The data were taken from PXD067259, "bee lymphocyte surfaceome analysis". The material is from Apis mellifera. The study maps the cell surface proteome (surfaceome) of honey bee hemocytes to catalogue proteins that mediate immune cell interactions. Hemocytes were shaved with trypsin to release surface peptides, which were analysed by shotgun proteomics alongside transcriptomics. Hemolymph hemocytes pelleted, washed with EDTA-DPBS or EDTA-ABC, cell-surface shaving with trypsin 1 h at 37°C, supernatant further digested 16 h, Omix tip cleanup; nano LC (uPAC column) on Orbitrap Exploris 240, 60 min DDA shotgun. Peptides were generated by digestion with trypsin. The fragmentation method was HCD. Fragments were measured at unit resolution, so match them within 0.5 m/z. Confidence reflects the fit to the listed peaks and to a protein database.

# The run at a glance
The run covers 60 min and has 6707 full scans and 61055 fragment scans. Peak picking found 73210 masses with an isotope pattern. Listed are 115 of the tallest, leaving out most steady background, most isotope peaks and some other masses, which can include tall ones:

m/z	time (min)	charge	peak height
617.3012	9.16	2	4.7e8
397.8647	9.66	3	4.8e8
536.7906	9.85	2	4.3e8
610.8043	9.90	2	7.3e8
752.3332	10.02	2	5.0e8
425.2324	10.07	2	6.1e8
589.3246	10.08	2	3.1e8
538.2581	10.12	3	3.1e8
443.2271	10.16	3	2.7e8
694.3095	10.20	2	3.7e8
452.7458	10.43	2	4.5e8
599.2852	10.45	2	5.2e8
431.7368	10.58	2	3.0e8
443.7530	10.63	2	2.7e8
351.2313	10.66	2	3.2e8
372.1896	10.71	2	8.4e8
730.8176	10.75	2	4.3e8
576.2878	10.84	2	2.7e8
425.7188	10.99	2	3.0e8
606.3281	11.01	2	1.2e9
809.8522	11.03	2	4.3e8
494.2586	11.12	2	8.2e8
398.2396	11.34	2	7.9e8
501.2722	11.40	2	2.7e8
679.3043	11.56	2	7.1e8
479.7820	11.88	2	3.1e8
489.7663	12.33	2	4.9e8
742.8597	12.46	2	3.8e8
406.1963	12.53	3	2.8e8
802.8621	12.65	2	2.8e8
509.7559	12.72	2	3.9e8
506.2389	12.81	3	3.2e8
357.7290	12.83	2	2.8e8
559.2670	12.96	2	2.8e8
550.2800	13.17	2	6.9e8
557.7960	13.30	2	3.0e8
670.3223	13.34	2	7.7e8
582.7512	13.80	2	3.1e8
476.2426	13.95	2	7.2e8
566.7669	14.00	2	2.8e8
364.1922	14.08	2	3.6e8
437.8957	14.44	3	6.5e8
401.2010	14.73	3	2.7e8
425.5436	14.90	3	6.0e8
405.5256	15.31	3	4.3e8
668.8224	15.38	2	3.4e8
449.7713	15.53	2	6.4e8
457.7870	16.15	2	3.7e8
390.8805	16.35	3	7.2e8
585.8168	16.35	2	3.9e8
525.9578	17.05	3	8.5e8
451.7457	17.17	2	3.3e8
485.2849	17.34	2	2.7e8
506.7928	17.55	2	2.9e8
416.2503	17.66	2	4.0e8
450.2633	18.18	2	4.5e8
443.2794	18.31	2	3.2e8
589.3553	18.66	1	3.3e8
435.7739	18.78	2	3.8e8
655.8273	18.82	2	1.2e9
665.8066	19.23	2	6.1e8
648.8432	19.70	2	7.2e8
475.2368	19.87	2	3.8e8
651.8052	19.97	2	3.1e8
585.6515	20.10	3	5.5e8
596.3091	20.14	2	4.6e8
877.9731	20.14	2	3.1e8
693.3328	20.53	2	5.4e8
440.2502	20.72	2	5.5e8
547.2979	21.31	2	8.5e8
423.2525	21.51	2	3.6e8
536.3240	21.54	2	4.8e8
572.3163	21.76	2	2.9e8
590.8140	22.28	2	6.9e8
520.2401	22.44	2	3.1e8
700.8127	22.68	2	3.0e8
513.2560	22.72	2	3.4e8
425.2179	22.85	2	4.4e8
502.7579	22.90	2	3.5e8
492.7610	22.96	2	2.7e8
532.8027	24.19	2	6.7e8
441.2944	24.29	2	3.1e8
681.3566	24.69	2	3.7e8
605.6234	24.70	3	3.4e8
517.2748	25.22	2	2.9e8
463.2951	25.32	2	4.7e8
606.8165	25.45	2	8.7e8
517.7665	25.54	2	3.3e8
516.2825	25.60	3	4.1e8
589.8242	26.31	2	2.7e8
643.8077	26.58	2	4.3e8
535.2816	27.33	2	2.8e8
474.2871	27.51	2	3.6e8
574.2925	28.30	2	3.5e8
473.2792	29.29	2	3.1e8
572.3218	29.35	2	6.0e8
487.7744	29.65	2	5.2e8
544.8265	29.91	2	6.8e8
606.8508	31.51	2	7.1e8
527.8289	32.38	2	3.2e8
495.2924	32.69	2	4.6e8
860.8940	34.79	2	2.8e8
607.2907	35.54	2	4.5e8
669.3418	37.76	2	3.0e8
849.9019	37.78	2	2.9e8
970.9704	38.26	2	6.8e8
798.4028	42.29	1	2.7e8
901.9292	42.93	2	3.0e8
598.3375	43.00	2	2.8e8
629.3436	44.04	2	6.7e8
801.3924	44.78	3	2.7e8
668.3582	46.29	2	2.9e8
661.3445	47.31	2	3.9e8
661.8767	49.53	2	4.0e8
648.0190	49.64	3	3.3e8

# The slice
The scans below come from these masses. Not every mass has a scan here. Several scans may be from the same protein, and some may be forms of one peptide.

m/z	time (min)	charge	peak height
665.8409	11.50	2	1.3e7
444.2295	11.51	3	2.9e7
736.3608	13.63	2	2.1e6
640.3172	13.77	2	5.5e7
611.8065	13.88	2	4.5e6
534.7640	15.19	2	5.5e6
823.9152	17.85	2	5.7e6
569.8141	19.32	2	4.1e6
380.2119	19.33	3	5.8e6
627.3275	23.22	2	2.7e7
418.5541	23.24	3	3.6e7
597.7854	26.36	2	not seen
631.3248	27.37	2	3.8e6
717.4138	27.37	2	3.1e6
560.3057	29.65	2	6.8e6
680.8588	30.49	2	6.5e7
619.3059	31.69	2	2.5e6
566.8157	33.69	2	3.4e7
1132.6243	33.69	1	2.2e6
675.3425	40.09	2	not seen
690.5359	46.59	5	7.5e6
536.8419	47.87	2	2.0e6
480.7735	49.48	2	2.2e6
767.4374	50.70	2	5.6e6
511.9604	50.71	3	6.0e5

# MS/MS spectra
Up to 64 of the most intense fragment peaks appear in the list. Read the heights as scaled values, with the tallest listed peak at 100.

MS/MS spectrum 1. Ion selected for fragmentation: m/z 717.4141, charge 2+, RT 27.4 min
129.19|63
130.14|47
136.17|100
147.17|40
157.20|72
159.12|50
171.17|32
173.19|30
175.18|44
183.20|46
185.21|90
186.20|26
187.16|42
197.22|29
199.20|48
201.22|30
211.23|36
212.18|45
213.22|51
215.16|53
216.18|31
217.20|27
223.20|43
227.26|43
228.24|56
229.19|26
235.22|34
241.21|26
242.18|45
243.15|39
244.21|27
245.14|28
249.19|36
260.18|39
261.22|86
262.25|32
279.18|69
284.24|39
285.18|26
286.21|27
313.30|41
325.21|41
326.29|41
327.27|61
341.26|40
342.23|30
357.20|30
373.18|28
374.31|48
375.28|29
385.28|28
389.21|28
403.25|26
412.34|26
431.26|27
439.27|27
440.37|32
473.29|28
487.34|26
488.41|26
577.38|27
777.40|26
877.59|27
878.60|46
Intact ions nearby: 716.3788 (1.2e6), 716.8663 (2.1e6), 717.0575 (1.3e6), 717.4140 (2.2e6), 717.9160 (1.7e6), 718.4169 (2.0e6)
Possible identities:
- LATGTITTTSIINK (prob. 0.99)
Source protein: Nucleoporin p58/p45 isoform X1 (LOC725896, A0A7M7FYR4)
Fragment matches: 185.21 = b2; 261.22 = y2; 157.20 = a2; 129.19 = y1-H2O; 374.31 = y3; 325.21 = b4-H2O; 147.17 = y1; 877.59 = y8; 286.21 = b3; 439.27 = y8^2+; 487.34 = y4

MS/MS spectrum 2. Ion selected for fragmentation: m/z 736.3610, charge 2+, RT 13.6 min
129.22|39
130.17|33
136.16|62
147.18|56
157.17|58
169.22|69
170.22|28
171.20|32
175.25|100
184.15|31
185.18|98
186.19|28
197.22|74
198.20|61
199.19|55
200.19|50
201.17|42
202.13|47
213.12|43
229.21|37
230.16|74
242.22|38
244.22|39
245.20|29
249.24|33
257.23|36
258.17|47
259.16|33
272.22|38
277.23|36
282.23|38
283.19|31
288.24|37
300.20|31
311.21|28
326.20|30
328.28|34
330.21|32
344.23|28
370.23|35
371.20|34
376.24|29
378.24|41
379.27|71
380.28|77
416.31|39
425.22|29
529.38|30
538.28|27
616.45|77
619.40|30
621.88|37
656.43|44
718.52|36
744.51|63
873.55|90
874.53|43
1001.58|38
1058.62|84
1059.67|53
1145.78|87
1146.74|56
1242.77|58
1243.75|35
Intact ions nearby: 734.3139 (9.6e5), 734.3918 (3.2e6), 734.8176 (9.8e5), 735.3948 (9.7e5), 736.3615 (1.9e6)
Possible identities:
- NDPSGQEQSLQIR (prob. 0.99)
Source protein: Uncharacterized protein LOC409888 isoform X1 (LOC409888, A0A7M7GMW6)
Fragment matches: 175.25 = y1; 873.55 = y7; 1145.78 = y10; 1058.62 = y9; 616.45 = y5; 230.16 = b2; 744.51 = y6; 1242.77 = y11; 157.17 = y1-H2O; 1146.74 = y10 isotope; 1059.67 = y9 isotope; 202.13 = a2; 213.12 = b2-NH3; 874.53 = y7 isotope; 416.31 = y3; 1001.58 = y8; 288.24 = y2; 621.88 = y11^2+; 1243.75 = y11 isotope; 529.38 = y4

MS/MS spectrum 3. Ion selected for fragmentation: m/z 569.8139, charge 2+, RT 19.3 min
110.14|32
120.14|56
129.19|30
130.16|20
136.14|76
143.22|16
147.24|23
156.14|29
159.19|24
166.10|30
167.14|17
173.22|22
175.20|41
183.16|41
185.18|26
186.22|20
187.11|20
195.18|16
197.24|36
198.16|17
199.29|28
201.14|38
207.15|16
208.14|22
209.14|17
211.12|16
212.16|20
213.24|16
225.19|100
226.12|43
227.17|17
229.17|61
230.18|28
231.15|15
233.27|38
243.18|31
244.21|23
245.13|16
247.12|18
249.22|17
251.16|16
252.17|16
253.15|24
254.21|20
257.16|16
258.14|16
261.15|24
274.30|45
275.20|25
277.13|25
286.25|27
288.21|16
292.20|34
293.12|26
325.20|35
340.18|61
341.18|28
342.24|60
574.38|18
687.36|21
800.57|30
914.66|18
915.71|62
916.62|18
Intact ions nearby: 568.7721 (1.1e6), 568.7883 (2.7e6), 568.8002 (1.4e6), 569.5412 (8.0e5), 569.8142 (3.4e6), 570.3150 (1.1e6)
Possible identities:
- SHDLLVAEVR (prob. 0.45)
Source protein: Endoplasmic reticulum resident protein 29 (724341, A0A7M7LSQ8), if the peptide is right
Fragment matches: 225.19 = b2; 340.18 = b3; 274.30 = y2; 175.20 = y1; 197.24 = a2; 110.14 = imm. H; 914.66 = y8; 207.15 = b2-H2O; 257.16 = y2-NH3

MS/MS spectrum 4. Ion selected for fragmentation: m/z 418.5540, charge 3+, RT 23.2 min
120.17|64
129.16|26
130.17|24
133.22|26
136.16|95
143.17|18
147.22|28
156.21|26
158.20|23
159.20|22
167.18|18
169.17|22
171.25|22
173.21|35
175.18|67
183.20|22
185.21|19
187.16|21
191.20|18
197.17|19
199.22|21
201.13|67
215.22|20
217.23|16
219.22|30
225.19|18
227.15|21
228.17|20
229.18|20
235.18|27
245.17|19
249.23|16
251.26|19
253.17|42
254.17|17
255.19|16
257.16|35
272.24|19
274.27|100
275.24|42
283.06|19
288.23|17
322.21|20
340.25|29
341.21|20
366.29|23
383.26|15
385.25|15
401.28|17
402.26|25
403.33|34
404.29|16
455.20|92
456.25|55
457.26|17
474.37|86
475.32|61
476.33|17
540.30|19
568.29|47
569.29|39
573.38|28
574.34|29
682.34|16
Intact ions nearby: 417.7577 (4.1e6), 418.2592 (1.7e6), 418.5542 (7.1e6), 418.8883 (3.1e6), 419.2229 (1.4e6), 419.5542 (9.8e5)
Possible identities:
- DSHDLLVAEVR (prob. 0.99)
Source protein: Endoplasmic reticulum resident protein 29 (724341, A0A7M7LSQ8)
Fragment matches: 274.27 = y2; 455.20 = b4; 474.37 = y4; 175.18 = y1; 568.29 = b5; 403.33 = y3; 340.25 = b3; 573.38 = y5; 158.20 = y1-NH3; 322.21 = b3-H2O; 540.30 = b10^2+; 385.25 = y3-H2O

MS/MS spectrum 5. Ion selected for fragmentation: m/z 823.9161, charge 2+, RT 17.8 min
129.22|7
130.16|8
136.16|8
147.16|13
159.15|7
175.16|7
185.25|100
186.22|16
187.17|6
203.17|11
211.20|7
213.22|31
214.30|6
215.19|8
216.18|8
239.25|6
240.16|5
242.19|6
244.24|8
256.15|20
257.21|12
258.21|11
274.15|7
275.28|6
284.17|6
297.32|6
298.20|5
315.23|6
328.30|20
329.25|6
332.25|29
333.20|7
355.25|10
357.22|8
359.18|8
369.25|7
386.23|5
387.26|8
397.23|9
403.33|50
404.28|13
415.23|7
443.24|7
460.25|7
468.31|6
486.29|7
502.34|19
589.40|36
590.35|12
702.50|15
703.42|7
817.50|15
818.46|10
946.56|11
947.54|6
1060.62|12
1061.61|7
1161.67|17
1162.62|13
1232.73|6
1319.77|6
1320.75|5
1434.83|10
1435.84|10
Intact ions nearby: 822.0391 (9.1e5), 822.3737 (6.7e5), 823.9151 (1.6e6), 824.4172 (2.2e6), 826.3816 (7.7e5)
Possible identities:
- LVDSATNEDISVAGQK (prob. 0.99)
Source protein: 4-coumarate--CoA ligase 1 isoform X1 (726040, A0A7M7LIF8)
Fragment matches: 185.25 = a2; 403.33 = y4; 589.40 = y6; 213.22 = b2; 332.25 = y3; 328.30 = b3; 502.34 = y5; 1161.67 = y11; 702.50 = y7; 817.50 = y8; 147.16 = y1; 404.28 = y4 isotope; 1162.62 = y11 isotope; 1060.62 = y10; 590.35 = y6 isotope; 946.56 = y9; 1435.84 = y14 isotope; 1434.83 = y14; 818.46 = y8 isotope; 397.23 = b4-H2O; 130.16 = y1-NH3; 387.26 = a4; 1061.61 = y10 isotope; 703.42 = y7 isotope; 486.29 = b5; 129.22 = y1-H2O; 415.23 = b4; 275.28 = y2; 315.23 = y3-NH3; 947.54 = y9 isotope; 1232.73 = y12; 468.31 = b5-H2O; 1319.77 = y13; 1320.75 = y13 isotope; 386.23 = y4-NH3

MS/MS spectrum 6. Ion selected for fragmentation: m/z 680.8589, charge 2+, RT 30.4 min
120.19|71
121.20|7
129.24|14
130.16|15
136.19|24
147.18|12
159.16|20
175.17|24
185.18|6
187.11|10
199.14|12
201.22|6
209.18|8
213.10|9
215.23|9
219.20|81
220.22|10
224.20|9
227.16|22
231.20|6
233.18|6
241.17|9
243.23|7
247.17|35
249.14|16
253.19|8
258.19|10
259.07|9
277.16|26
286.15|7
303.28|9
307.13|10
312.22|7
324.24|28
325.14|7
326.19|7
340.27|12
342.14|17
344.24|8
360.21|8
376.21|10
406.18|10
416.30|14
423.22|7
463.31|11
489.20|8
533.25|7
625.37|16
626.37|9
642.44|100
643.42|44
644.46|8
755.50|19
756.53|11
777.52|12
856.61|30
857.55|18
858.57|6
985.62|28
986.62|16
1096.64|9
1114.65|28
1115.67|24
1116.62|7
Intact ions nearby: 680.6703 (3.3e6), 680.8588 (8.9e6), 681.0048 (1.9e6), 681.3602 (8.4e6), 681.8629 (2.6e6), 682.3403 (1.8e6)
Possible identities:
- VFEETLPEIQR (prob. 0.99)
Source protein: Endoplasmic reticulum resident protein 29 (724341, A0A7M7LSQ8)
Fragment matches: 642.44 = y5; 219.20 = a2; 120.19 = imm. F; 643.42 = y5 isotope; 247.17 = b2; 856.61 = y7; 985.62 = y8; 1114.65 = y9; 175.17 = y1; 1115.67 = y9 isotope; 755.50 = y6; 857.55 = y7 isotope; 625.37 = y5-NH3; 986.62 = y8 isotope; 416.30 = y3; 756.53 = y6 isotope; 376.21 = b3; 303.28 = y2; 1096.64 = y9-H2O; 626.37 = y5-NH3 isotope; 286.15 = y2-NH3

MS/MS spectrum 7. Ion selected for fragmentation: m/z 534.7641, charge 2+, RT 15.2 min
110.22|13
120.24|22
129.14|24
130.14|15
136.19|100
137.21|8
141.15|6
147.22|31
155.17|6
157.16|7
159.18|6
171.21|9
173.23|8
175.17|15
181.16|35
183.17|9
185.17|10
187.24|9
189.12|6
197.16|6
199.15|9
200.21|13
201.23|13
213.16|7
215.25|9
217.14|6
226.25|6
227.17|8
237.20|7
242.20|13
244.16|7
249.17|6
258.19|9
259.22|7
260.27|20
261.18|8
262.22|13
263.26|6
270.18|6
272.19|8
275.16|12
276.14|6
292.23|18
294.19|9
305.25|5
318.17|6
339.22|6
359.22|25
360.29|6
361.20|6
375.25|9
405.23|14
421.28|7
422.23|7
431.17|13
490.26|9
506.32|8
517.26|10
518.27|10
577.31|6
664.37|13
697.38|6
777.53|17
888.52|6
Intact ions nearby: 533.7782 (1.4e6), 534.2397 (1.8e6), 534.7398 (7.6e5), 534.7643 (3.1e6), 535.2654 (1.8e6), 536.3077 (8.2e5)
Possible identities:
- YQISSDDLK (prob. 0.99)
Source protein: 4-coumarate--CoA ligase 1 isoform X1 (726040, A0A7M7LIF8)
Fragment matches: 147.22 = y1; 129.14 = y1-H2O; 260.27 = y2; 292.23 = b2; 777.53 = y7; 405.23 = b3; 664.37 = y6; 242.20 = y2-H2O; 275.16 = b2-NH3; 375.25 = y3; 490.26 = y4; 888.52 = y8-NH3; 577.31 = y5

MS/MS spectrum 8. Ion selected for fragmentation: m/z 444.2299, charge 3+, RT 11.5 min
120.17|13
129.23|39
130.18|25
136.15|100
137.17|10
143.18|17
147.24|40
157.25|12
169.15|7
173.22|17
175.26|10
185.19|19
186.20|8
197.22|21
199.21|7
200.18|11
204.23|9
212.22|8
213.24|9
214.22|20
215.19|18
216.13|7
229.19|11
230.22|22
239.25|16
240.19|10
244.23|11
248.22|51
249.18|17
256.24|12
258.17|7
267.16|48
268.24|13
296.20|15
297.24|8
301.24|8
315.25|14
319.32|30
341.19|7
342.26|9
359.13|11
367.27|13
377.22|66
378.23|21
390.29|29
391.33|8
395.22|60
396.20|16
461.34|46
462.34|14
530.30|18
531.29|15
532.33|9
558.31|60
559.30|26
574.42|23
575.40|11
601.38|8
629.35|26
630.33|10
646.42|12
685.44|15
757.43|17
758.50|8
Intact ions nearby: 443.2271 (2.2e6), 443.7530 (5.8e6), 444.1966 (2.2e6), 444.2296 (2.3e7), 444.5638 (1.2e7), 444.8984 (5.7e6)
Possible identities:
- HEQYAQIAAATK (prob. 0.99)
Source protein: Endoplasmic reticulum resident protein 29 (724341, A0A7M7LSQ8)
Fragment matches: 136.15 = imm. Y; 377.22 = b3-H2O; 395.22 = b3; 558.31 = b4; 248.22 = y2; 267.16 = b2; 461.34 = y5; 147.24 = y1; 129.23 = y1-H2O; 319.32 = y3; 390.29 = y4; 559.30 = b4 isotope; 629.35 = b5; 574.42 = y6; 230.22 = y2-H2O; 530.30 = a4; 757.43 = b6; 396.20 = b3 isotope; 462.34 = y5 isotope; 315.25 = b5^2+; 367.27 = a3; 575.40 = y6 isotope; 630.33 = b5 isotope; 601.38 = a5; 758.50 = b6 isotope; 301.24 = y3-H2O; 391.33 = y4 isotope

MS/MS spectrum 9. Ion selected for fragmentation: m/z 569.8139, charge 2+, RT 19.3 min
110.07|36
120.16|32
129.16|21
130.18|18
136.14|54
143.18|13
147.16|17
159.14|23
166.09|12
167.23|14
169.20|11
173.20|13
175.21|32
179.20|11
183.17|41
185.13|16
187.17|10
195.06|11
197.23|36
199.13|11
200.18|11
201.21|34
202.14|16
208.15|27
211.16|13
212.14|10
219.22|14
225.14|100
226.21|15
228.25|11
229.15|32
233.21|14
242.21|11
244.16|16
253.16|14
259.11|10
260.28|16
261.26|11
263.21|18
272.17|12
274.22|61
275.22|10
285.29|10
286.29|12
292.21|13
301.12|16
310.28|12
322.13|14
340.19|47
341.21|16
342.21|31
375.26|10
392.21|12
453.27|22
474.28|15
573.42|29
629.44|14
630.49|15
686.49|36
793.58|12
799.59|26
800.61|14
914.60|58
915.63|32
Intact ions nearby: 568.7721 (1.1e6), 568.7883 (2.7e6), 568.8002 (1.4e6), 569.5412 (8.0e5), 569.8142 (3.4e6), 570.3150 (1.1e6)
Against scan 4, this peptide measures about 115.03 Da lighter. The peaks in common include scan 4's y1, y2, y4 and y5. Moved by the same mass: scan 4's b3 to 225.14 (b2 here), b4 to 340.19 (b3 here), b5 to 453.27 (b4 here).
Possible identities:
- SHDLLVAEVR (prob. 0.99)
Source protein: Endoplasmic reticulum resident protein 29 (724341, A0A7M7LSQ8)
Fragment matches: 225.14 = b2; 274.22 = y2; 914.60 = y8; 340.19 = b3; 110.07 = imm. H; 686.49 = y6; 197.23 = a2; 175.21 = y1; 915.63 = y8 isotope; 573.42 = y5; 799.59 = y7; 453.27 = b4; 474.28 = y4; 800.61 = y7 isotope; 322.13 = b3-H2O

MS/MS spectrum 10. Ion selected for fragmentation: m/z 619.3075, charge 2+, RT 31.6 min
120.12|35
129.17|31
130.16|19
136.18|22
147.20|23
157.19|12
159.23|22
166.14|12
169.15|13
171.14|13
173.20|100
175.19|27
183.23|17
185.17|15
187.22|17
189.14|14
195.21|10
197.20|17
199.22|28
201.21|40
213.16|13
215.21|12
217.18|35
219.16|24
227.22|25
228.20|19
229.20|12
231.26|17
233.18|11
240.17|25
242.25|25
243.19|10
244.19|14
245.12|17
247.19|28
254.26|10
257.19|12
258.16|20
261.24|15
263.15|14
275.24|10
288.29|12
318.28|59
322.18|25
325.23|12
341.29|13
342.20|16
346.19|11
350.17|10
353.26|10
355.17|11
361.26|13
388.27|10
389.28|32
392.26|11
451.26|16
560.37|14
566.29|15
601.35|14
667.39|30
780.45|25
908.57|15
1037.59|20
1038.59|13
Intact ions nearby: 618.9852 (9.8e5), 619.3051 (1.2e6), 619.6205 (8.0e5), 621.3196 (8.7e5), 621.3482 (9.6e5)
Possible identities:
- SIEQITDEFR (prob. 0.99)
Source protein: Uncharacterized protein LOC409888 isoform X1 (LOC409888, A0A7M7GMW6)
Fragment matches: 173.20 = a2; 201.21 = b2; 120.12 = imm. F; 667.39 = y5; 175.19 = y1; 780.45 = y6; 322.18 = y2; 1037.59 = y8; 183.23 = b2-H2O; 451.26 = y3; 566.29 = y4; 908.57 = y7; 1038.59 = y8 isotope; 157.19 = y1-H2O

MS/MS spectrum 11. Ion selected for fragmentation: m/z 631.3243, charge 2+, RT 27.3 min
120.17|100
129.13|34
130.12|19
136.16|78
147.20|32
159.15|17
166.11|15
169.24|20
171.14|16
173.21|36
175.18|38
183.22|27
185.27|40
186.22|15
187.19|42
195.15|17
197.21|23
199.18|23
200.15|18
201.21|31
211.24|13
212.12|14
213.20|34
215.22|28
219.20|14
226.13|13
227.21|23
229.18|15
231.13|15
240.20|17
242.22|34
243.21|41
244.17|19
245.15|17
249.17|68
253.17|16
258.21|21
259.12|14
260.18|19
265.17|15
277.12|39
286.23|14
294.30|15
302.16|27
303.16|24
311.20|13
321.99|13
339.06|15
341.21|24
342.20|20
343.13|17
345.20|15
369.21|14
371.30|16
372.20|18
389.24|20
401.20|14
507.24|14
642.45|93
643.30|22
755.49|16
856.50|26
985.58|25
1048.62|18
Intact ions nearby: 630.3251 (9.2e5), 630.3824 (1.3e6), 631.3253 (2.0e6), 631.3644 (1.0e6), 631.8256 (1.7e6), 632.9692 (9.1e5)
Against scan 6, this peptide measures about 99.07 Da lighter. The peaks in common include scan 6's y1, y2, y5, y6, y7 and y8. Shifted by that mass: scan 6's b3 to 277.12 (b2 here).
Possible identities:
- FEETLPEIQR (prob. 0.99)
Source protein: Endoplasmic reticulum resident protein 29 (724341, A0A7M7LSQ8)
Fragment matches: 642.45 = y5; 249.17 = a2; 277.12 = b2; 175.18 = y1; 856.50 = y7; 985.58 = y8; 303.16 = y2; 643.30 = y5 isotope; 755.49 = y6; 507.24 = b4; 321.99 = y5^2+

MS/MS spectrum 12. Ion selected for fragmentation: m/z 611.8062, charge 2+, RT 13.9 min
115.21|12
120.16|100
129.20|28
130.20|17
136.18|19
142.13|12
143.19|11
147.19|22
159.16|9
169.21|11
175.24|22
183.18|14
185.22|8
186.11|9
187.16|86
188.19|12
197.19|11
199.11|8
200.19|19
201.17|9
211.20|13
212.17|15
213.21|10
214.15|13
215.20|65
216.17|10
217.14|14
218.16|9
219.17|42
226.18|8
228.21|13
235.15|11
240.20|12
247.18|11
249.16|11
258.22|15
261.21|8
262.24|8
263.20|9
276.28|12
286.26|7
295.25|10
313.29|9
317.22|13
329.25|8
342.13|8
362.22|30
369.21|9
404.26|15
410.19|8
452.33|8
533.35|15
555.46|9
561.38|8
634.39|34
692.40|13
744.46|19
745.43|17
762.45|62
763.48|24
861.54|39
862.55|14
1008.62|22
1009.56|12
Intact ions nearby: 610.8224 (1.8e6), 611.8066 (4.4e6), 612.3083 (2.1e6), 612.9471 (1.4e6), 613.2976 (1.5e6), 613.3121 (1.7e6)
Possible identities:
- DVFVQTEQTR (prob. 0.99)
Source protein: Endoplasmic reticulum resident protein 29 (724341, A0A7M7LSQ8)
Fragment matches: 120.16 = imm. F; 187.16 = a2; 215.20 = b2; 762.45 = y6; 861.54 = y7; 634.39 = y5; 362.22 = b3; 763.48 = y6 isotope; 175.24 = y1; 1008.62 = y8; 744.46 = y6-H2O; 533.35 = y4; 404.26 = y3; 258.22 = y2-H2O; 862.55 = y7 isotope; 276.28 = y2; 1009.56 = y8 isotope; 197.19 = b2-H2O; 561.38 = a5

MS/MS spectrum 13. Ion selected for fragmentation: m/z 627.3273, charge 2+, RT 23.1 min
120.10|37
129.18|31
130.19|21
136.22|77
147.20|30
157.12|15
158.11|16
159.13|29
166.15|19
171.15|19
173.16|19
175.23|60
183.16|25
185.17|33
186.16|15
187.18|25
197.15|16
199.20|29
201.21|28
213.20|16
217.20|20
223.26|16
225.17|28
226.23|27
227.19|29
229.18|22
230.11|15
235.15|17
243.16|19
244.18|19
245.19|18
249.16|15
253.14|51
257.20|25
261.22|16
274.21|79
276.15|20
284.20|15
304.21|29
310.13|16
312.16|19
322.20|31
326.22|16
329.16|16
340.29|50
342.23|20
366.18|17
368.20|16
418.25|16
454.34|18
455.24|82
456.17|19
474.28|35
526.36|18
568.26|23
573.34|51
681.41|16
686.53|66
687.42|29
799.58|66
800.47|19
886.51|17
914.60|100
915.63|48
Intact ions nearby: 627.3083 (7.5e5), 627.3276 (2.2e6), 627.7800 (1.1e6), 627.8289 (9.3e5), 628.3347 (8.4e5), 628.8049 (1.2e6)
The same neutral mass as scan 4, at another charge and at about the same time. Recurring here: that scan's b3, b4, b5, y1, y2, y4 and y5.
Possible identities:
- DSHDLLVAEVR (prob. 0.99)
Source protein: Endoplasmic reticulum resident protein 29 (724341, A0A7M7LSQ8)
Fragment matches: 914.60 = y8; 455.24 = b4; 274.21 = y2; 686.53 = y6; 799.58 = y7; 175.23 = y1; 573.34 = y5; 340.29 = b3; 915.63 = y8 isotope; 474.28 = y4; 185.17 = b2-H2O; 322.20 = b3-H2O; 687.42 = y6 isotope; 257.20 = y2-NH3; 568.26 = b5; 456.17 = b4 isotope; 312.16 = a3; 800.47 = y7 isotope; 526.36 = y9^2+; 681.41 = b6; 158.11 = y1-NH3

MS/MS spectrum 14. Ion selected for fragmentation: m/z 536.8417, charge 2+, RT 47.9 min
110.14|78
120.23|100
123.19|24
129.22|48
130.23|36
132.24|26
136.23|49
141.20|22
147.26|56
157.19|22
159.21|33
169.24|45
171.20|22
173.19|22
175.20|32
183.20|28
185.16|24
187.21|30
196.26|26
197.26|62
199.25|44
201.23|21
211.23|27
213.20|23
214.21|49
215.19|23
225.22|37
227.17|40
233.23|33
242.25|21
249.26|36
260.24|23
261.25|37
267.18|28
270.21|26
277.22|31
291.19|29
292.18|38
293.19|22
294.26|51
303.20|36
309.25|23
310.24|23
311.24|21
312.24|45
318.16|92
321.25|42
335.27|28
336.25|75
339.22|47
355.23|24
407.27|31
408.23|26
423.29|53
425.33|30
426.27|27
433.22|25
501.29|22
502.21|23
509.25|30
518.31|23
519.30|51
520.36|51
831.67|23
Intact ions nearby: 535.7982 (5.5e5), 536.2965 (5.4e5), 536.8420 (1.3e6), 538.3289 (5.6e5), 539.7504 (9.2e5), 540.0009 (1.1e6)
Possible identities:
- QLPTLILFK (prob. 0.99)
Source protein: Thioredoxin-related transmembrane protein 2 homolog (LOC411391, A0A7M7R731)
Fragment matches: 120.23 = imm. F; 147.26 = y1; 520.36 = y4; 294.26 = y2; 214.21 = a2; 129.22 = y1-H2O; 339.22 = b3; 321.25 = b3-H2O; 407.27 = y3; 831.67 = y7; 242.25 = b2

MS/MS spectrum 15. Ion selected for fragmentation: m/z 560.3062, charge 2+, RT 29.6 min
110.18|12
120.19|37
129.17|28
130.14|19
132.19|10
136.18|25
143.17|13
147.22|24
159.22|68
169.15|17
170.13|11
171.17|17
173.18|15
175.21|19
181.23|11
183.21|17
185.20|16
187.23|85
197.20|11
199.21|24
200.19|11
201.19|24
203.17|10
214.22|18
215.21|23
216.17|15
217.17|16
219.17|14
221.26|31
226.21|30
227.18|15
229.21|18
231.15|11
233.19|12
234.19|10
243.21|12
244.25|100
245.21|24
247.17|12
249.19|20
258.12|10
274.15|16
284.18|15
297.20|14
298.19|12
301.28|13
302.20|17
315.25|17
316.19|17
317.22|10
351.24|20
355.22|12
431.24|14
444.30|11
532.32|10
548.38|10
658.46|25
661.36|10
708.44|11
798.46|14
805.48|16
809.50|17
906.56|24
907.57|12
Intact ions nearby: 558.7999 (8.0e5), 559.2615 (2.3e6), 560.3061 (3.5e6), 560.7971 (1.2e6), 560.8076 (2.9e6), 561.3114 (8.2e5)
Possible identities:
- GGVTFVDSIPK (prob. 0.95)
Source protein: 4-coumarate--CoA ligase 1 isoform X1 (726040, A0A7M7LIF8)
Fragment matches: 244.25 = y2; 120.19 = imm. F; 226.21 = y2-H2O; 129.17 = y1-H2O; 658.46 = y6; 906.56 = y8; 147.22 = y1; 214.22 = b3; 315.25 = b4; 805.48 = y7; 297.20 = b4-H2O; 907.57 = y8 isotope; 444.30 = y4 or b5-H2O

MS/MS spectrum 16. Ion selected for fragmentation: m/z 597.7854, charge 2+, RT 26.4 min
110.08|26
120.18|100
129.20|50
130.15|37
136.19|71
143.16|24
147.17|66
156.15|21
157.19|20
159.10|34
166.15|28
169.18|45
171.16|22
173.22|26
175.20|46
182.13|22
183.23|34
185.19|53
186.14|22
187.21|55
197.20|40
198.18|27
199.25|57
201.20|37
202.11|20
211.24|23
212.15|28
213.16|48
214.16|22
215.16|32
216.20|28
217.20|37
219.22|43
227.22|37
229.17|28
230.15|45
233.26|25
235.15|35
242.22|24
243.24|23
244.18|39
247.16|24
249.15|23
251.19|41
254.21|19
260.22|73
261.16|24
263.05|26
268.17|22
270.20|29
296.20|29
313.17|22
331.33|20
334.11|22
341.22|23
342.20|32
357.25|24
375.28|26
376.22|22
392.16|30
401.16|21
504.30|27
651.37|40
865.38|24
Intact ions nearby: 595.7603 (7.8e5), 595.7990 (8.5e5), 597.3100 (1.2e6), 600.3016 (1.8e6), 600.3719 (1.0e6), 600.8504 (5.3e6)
Possible identities:
- DNTNVFEDIK (prob. 0.99)
Source protein: Nucleoporin p58/p45 isoform X1 (LOC725896, A0A7M7FYR4)
Fragment matches: 120.18 = imm. F; 260.22 = y2; 147.17 = y1; 129.20 = y1-H2O; 213.16 = b2-NH3; 230.15 = b2; 651.37 = y5; 212.15 = b2-H2O; 504.30 = y4; 375.28 = y3; 357.25 = y3-H2O; 242.22 = y2-H2O; 313.17 = b3-H2O; 331.33 = b3

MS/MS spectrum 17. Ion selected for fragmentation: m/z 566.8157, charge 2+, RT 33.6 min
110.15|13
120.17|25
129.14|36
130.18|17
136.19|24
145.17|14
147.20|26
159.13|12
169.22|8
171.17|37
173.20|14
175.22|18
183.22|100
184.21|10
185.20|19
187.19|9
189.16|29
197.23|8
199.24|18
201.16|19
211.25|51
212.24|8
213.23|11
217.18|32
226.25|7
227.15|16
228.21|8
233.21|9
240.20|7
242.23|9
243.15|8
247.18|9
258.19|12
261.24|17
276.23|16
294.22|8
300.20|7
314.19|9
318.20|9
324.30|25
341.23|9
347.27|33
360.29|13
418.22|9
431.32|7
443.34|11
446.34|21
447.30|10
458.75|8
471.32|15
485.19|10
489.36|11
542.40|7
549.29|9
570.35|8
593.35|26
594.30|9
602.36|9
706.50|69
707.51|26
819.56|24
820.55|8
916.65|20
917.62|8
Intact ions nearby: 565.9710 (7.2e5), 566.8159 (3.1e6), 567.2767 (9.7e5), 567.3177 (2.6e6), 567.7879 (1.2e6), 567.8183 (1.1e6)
Possible identities:
- TDPILFVAEK (prob. 0.99)
Source protein: Endoplasmic reticulum resident protein 29 (724341, A0A7M7LSQ8)
Fragment matches: 706.50 = y6; 129.14 = y1-H2O; 347.27 = y3; 217.18 = b2; 189.16 = a2; 593.35 = y5; 707.51 = y6 isotope; 147.20 = y1; 120.17 = imm. F; 819.56 = y7; 446.34 = y4; 916.65 = y8; 199.24 = b2-H2O; 276.23 = y2; 258.19 = y2-H2O; 594.30 = y5 isotope; 314.19 = b3; 917.62 = y8 isotope; 820.55 = y7 isotope

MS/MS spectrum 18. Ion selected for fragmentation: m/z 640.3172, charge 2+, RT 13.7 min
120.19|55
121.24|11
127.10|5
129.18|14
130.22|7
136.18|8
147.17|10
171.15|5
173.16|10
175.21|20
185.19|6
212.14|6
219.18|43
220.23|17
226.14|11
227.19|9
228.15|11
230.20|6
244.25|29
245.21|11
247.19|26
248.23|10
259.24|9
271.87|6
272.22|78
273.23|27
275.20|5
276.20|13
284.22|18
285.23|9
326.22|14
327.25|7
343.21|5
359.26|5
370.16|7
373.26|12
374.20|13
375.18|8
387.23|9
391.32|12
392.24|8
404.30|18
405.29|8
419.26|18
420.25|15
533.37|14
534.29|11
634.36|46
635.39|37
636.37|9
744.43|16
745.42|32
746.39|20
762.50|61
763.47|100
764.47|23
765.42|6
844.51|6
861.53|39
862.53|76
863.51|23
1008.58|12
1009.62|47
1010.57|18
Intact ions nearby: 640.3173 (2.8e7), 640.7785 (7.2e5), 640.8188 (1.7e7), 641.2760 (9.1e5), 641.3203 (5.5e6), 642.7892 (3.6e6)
Compared with scan 12, this peptide measures about 57.02 Da heavier. Recurring here: scan 12's y1, y2, y3, y4, y5, y6, y7 and y8. Shifted by that mass: that scan's b2 to 272.22 (b3 here), b3 to 419.26 (b4 here).
Possible identities:
- GDVFVQTEQTR (prob. 0.99)
Source protein: Endoplasmic reticulum resident protein 29 (724341, A0A7M7LSQ8)
Fragment matches: 272.22 = b3; 762.50 = y6; 120.19 = imm. F; 634.36 = y5; 861.53 = y7; 745.42 = y6-NH3; 244.25 = a3; 175.21 = y1; 419.26 = b4; 404.30 = y3; 744.43 = y6-H2O; 533.37 = y4; 276.20 = y2; 1008.58 = y8; 391.32 = a4; 173.16 = b2; 259.24 = y2-NH3; 387.23 = y3-NH3; 844.51 = y7-NH3

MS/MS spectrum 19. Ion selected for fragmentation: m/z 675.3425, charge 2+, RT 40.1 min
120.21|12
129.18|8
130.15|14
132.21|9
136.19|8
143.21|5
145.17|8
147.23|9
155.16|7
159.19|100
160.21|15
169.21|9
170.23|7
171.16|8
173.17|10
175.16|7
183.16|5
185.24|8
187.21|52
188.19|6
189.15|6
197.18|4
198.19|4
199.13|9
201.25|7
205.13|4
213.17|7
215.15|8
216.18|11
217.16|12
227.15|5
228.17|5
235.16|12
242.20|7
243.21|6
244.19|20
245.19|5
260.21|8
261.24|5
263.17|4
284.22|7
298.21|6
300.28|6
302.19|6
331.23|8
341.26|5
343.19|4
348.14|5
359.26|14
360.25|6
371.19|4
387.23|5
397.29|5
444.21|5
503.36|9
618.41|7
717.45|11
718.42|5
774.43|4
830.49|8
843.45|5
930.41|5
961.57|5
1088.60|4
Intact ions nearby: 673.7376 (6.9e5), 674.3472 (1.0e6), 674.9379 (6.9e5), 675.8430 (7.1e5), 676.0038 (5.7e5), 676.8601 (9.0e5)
Possible identities:
- ATSEMIVDGWLK (prob. 0.99)
Source protein: 4-coumarate--CoA ligase 1 isoform X1 (726040, A0A7M7LIF8)
Fragment matches: 159.19 = imm. W; 359.26 = y6^2+; 130.15 = y1-NH3; 717.45 = y6; 173.17 = b2; 503.36 = y4; 147.23 = y1; 260.21 = b3 or y2; 145.17 = a2; 129.18 = y1-H2O; 618.41 = y5; 242.20 = b3-H2O; 155.16 = b2-H2O; 961.57 = y8; 718.42 = y6 isotope; 371.19 = b4-H2O

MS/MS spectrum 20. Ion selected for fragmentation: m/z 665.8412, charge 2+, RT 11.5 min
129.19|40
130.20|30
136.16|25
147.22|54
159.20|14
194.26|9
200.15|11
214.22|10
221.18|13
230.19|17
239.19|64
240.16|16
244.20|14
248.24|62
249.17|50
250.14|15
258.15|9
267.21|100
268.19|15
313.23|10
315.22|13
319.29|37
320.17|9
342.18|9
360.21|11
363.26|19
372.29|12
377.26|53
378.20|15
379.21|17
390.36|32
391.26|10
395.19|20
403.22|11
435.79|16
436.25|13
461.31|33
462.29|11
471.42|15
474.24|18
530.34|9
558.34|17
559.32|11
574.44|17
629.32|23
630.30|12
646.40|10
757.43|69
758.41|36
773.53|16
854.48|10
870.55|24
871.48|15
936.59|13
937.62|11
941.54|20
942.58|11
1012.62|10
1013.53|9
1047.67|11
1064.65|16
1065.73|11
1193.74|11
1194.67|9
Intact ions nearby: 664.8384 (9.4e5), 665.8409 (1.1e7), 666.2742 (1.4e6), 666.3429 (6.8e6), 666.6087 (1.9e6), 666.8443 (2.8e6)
The same neutral mass as scan 8, in a different charge state and at about the same time. Shared peaks include that scan's b5, b6, y1, y2, y3, y4, y5 and y6.
Possible identities:
- HEQYAQIAAATK (prob. 0.99)
Source protein: Endoplasmic reticulum resident protein 29 (724341, A0A7M7LSQ8)
Fragment matches: 267.21 = b2; 757.43 = b6; 239.19 = a2; 248.24 = y2; 147.22 = y1; 377.26 = b3-H2O; 129.19 = y1-H2O; 319.29 = y3; 758.41 = b6 isotope; 461.31 = y5; 390.36 = y4; 136.16 = imm. Y; 870.55 = b7; 629.32 = b5; 941.54 = b8; 395.19 = b3; 574.44 = y6; 230.19 = y2-H2O; 558.34 = b4; 773.53 = y8; 1064.65 = y10; 471.42 = b8^2+; 871.48 = b7 isotope; 936.59 = y9; 630.30 = b5 isotope; 372.29 = y4-H2O; 1065.73 = y10 isotope; 462.29 = y5 isotope; 1047.67 = y10-NH3; 942.58 = b8 isotope; 1193.74 = y11; 391.26 = y4 isotope; 1012.62 = b9; 530.34 = a4; 1194.67 = y11 isotope

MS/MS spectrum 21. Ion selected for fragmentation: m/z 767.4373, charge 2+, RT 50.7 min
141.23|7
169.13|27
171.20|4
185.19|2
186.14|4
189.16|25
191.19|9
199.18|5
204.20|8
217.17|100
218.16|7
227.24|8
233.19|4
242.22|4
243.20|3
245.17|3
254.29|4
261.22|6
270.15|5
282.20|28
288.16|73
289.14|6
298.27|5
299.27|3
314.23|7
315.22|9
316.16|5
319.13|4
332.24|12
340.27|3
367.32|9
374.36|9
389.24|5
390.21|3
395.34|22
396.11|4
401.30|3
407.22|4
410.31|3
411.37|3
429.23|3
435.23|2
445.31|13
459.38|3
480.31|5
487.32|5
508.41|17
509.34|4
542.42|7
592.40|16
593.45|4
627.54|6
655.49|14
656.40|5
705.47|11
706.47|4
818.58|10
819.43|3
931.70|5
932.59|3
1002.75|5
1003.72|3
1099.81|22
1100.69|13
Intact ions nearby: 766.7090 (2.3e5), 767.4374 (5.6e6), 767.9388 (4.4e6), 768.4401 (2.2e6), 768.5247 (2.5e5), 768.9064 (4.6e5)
Possible identities:
- SEAFPAILLFLQGK (prob. 0.99)
Source protein: Endoplasmic reticulum resident protein 29 (724341, A0A7M7LSQ8)
Fragment matches: 217.17 = b2; 288.16 = b3; 189.16 = a2; 1099.81 = y10; 592.40 = y5; 1100.69 = y10 isotope; 445.31 = y4; 332.24 = y3; 705.47 = y6; 818.58 = y7; 315.22 = y3-NH3; 204.20 = y2; 314.23 = y3-H2O; 270.15 = b3-H2O; 931.70 = y8; 199.18 = b2-H2O; 1002.75 = y9; 706.47 = y6 isotope; 186.14 = y2-H2O; 593.45 = y5 isotope; 407.22 = a4; 932.59 = y8 isotope; 1003.72 = y9 isotope; 819.43 = y7 isotope; 435.23 = b4

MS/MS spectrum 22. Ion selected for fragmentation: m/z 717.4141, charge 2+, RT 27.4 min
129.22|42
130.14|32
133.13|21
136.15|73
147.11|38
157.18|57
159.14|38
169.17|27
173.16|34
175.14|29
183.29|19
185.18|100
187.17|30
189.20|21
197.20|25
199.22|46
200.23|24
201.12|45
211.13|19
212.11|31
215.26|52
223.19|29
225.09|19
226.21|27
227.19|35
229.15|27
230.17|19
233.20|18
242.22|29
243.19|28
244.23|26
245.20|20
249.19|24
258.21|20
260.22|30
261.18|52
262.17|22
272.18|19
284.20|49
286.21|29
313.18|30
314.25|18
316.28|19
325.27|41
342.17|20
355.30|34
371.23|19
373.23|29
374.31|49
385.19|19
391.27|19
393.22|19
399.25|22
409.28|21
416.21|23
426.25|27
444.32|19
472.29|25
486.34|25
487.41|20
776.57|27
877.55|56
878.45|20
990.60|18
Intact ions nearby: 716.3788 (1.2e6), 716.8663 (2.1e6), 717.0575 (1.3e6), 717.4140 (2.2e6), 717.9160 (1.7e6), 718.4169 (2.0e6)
Same precursor as scan 1 and at about the same time. Shared peaks include scan 1's b2, b3, y1, y2, y3, y4 and y8.
Possible identities:
- LATGTITTTSIINK (prob. 0.99)
Source protein: Nucleoporin p58/p45 isoform X1 (LOC725896, A0A7M7FYR4)
Fragment matches: 185.18 = b2; 157.18 = a2; 877.55 = y8; 261.18 = y2; 374.31 = y3; 129.22 = y1-H2O; 325.27 = b4-H2O; 147.11 = y1; 286.21 = b3; 776.57 = y7; 426.25 = b5-H2O; 416.21 = a5; 878.45 = y8 isotope; 258.21 = a3; 487.41 = y4; 444.32 = b5; 990.60 = y9

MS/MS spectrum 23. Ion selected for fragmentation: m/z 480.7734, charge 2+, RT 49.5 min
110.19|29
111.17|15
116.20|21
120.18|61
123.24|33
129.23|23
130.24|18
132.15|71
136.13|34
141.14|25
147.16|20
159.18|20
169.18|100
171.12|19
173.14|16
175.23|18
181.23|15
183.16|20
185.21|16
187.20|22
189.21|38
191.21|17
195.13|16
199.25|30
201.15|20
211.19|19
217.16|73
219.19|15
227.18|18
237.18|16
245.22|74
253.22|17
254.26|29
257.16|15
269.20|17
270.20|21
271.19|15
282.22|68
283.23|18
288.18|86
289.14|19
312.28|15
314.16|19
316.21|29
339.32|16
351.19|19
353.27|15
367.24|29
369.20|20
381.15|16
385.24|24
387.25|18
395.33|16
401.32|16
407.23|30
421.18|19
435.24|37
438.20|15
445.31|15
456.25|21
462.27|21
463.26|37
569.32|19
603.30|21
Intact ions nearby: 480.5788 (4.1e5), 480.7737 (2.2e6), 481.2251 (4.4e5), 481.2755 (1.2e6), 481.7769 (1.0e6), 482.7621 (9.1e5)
Compared with scan 21, this peptide measures about 573.33 Da lighter. The peaks in common include scan 21's b2, b3 and b4. Shifted by that mass: that scan's y6 to 132.15 (y1 here), y7 to 245.22 (y2 here).
Possible identities:
- SEAFPAILL (prob. 0.99)
Source protein: Endoplasmic reticulum resident protein 29 (724341, A0A7M7LSQ8)
Fragment matches: 288.18 = b3; 245.22 = y2; 217.16 = b2; 132.15 = y1; 120.18 = imm. F; 189.21 = a2; 435.24 = b4; 603.30 = b6; 270.20 = b3-H2O; 227.18 = y2-H2O

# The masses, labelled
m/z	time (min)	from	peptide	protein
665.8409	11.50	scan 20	HEQYAQIAAATK	Endoplasmic reticulum resident protein 29 (A0A7M7LSQ8)
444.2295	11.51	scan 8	HEQYAQIAAATK	Endoplasmic reticulum resident protein 29 (A0A7M7LSQ8)
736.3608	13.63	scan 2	NDPSGQEQSLQIR	Uncharacterized protein LOC409888 isoform X1 (A0A7M7GMW6)
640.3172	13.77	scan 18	GDVFVQTEQTR	Endoplasmic reticulum resident protein 29 (A0A7M7LSQ8)
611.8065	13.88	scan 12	DVFVQTEQTR	Endoplasmic reticulum resident protein 29 (A0A7M7LSQ8)
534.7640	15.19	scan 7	YQISSDDLK	4-coumarate--CoA ligase 1 isoform X1 (A0A7M7LIF8)
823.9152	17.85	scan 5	LVDSATNEDISVAGQK	4-coumarate--CoA ligase 1 isoform X1 (A0A7M7LIF8)
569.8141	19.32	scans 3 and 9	SHDLLVAEVR	Endoplasmic reticulum resident protein 29 (A0A7M7LSQ8)
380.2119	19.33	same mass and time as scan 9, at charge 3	SHDLLVAEVR	Endoplasmic reticulum resident protein 29 (A0A7M7LSQ8)
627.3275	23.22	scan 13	DSHDLLVAEVR	Endoplasmic reticulum resident protein 29 (A0A7M7LSQ8)
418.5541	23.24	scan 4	DSHDLLVAEVR	Endoplasmic reticulum resident protein 29 (A0A7M7LSQ8)
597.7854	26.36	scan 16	DNTNVFEDIK	Nucleoporin p58/p45 isoform X1 (A0A7M7FYR4)
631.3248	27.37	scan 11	FEETLPEIQR	Endoplasmic reticulum resident protein 29 (A0A7M7LSQ8)
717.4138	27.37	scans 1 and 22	LATGTITTTSIINK	Nucleoporin p58/p45 isoform X1 (A0A7M7FYR4)
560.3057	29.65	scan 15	GGVTFVDSIPK	4-coumarate--CoA ligase 1 isoform X1 (A0A7M7LIF8)
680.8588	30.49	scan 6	VFEETLPEIQR	Endoplasmic reticulum resident protein 29 (A0A7M7LSQ8)
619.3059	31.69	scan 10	SIEQITDEFR	Uncharacterized protein LOC409888 isoform X1 (A0A7M7GMW6)
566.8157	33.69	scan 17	TDPILFVAEK	Endoplasmic reticulum resident protein 29 (A0A7M7LSQ8)
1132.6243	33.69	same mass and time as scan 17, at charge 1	TDPILFVAEK	Endoplasmic reticulum resident protein 29 (A0A7M7LSQ8)
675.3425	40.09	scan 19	ATSEMIVDGWLK	4-coumarate--CoA ligase 1 isoform X1 (A0A7M7LIF8)
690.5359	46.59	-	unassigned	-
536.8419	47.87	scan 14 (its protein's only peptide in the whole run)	QLPTLILFK	Thioredoxin-related transmembrane protein 2 homolog (A0A7M7R731) (rests on one peptide)
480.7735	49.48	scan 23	SEAFPAILL	Endoplasmic reticulum resident protein 29 (A0A7M7LSQ8)
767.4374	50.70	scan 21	SEAFPAILLFLQGK	Endoplasmic reticulum resident protein 29 (A0A7M7LSQ8)
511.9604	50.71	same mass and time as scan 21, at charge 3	SEAFPAILLFLQGK	Endoplasmic reticulum resident protein 29 (A0A7M7LSQ8)

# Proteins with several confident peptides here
- Scans 1, 16 and 22: 2 peptides of Nucleoporin p58/p45 isoform X1 (LOC725896, A0A7M7FYR4). These scans cover residues 152-165 and 373-382 of its 490 residues.
- Scans 2 and 10: 2 peptides of Uncharacterized protein LOC409888 isoform X1 (LOC409888, A0A7M7GMW6). These scans cover residues 795-807 and 1456-1465 of its 2175 residues.
- Scans 4, 6, 8, 9, 11, 12, 13, 17, 18, 20, 21 and 23: 10 peptides of Endoplasmic reticulum resident protein 29 (724341, A0A7M7LSQ8). These scans cover residues 54-76, 96-119, 173-183 and 200-210 of its 243 residues. Scan 3 may belong here too.
- Scans 5, 7, 15 and 19: 4 peptides of 4-coumarate--CoA ligase 1 isoform X1 (726040, A0A7M7LIF8). These scans cover residues 374-382, 419-434, 454-465 and 560-570 of its 586 residues.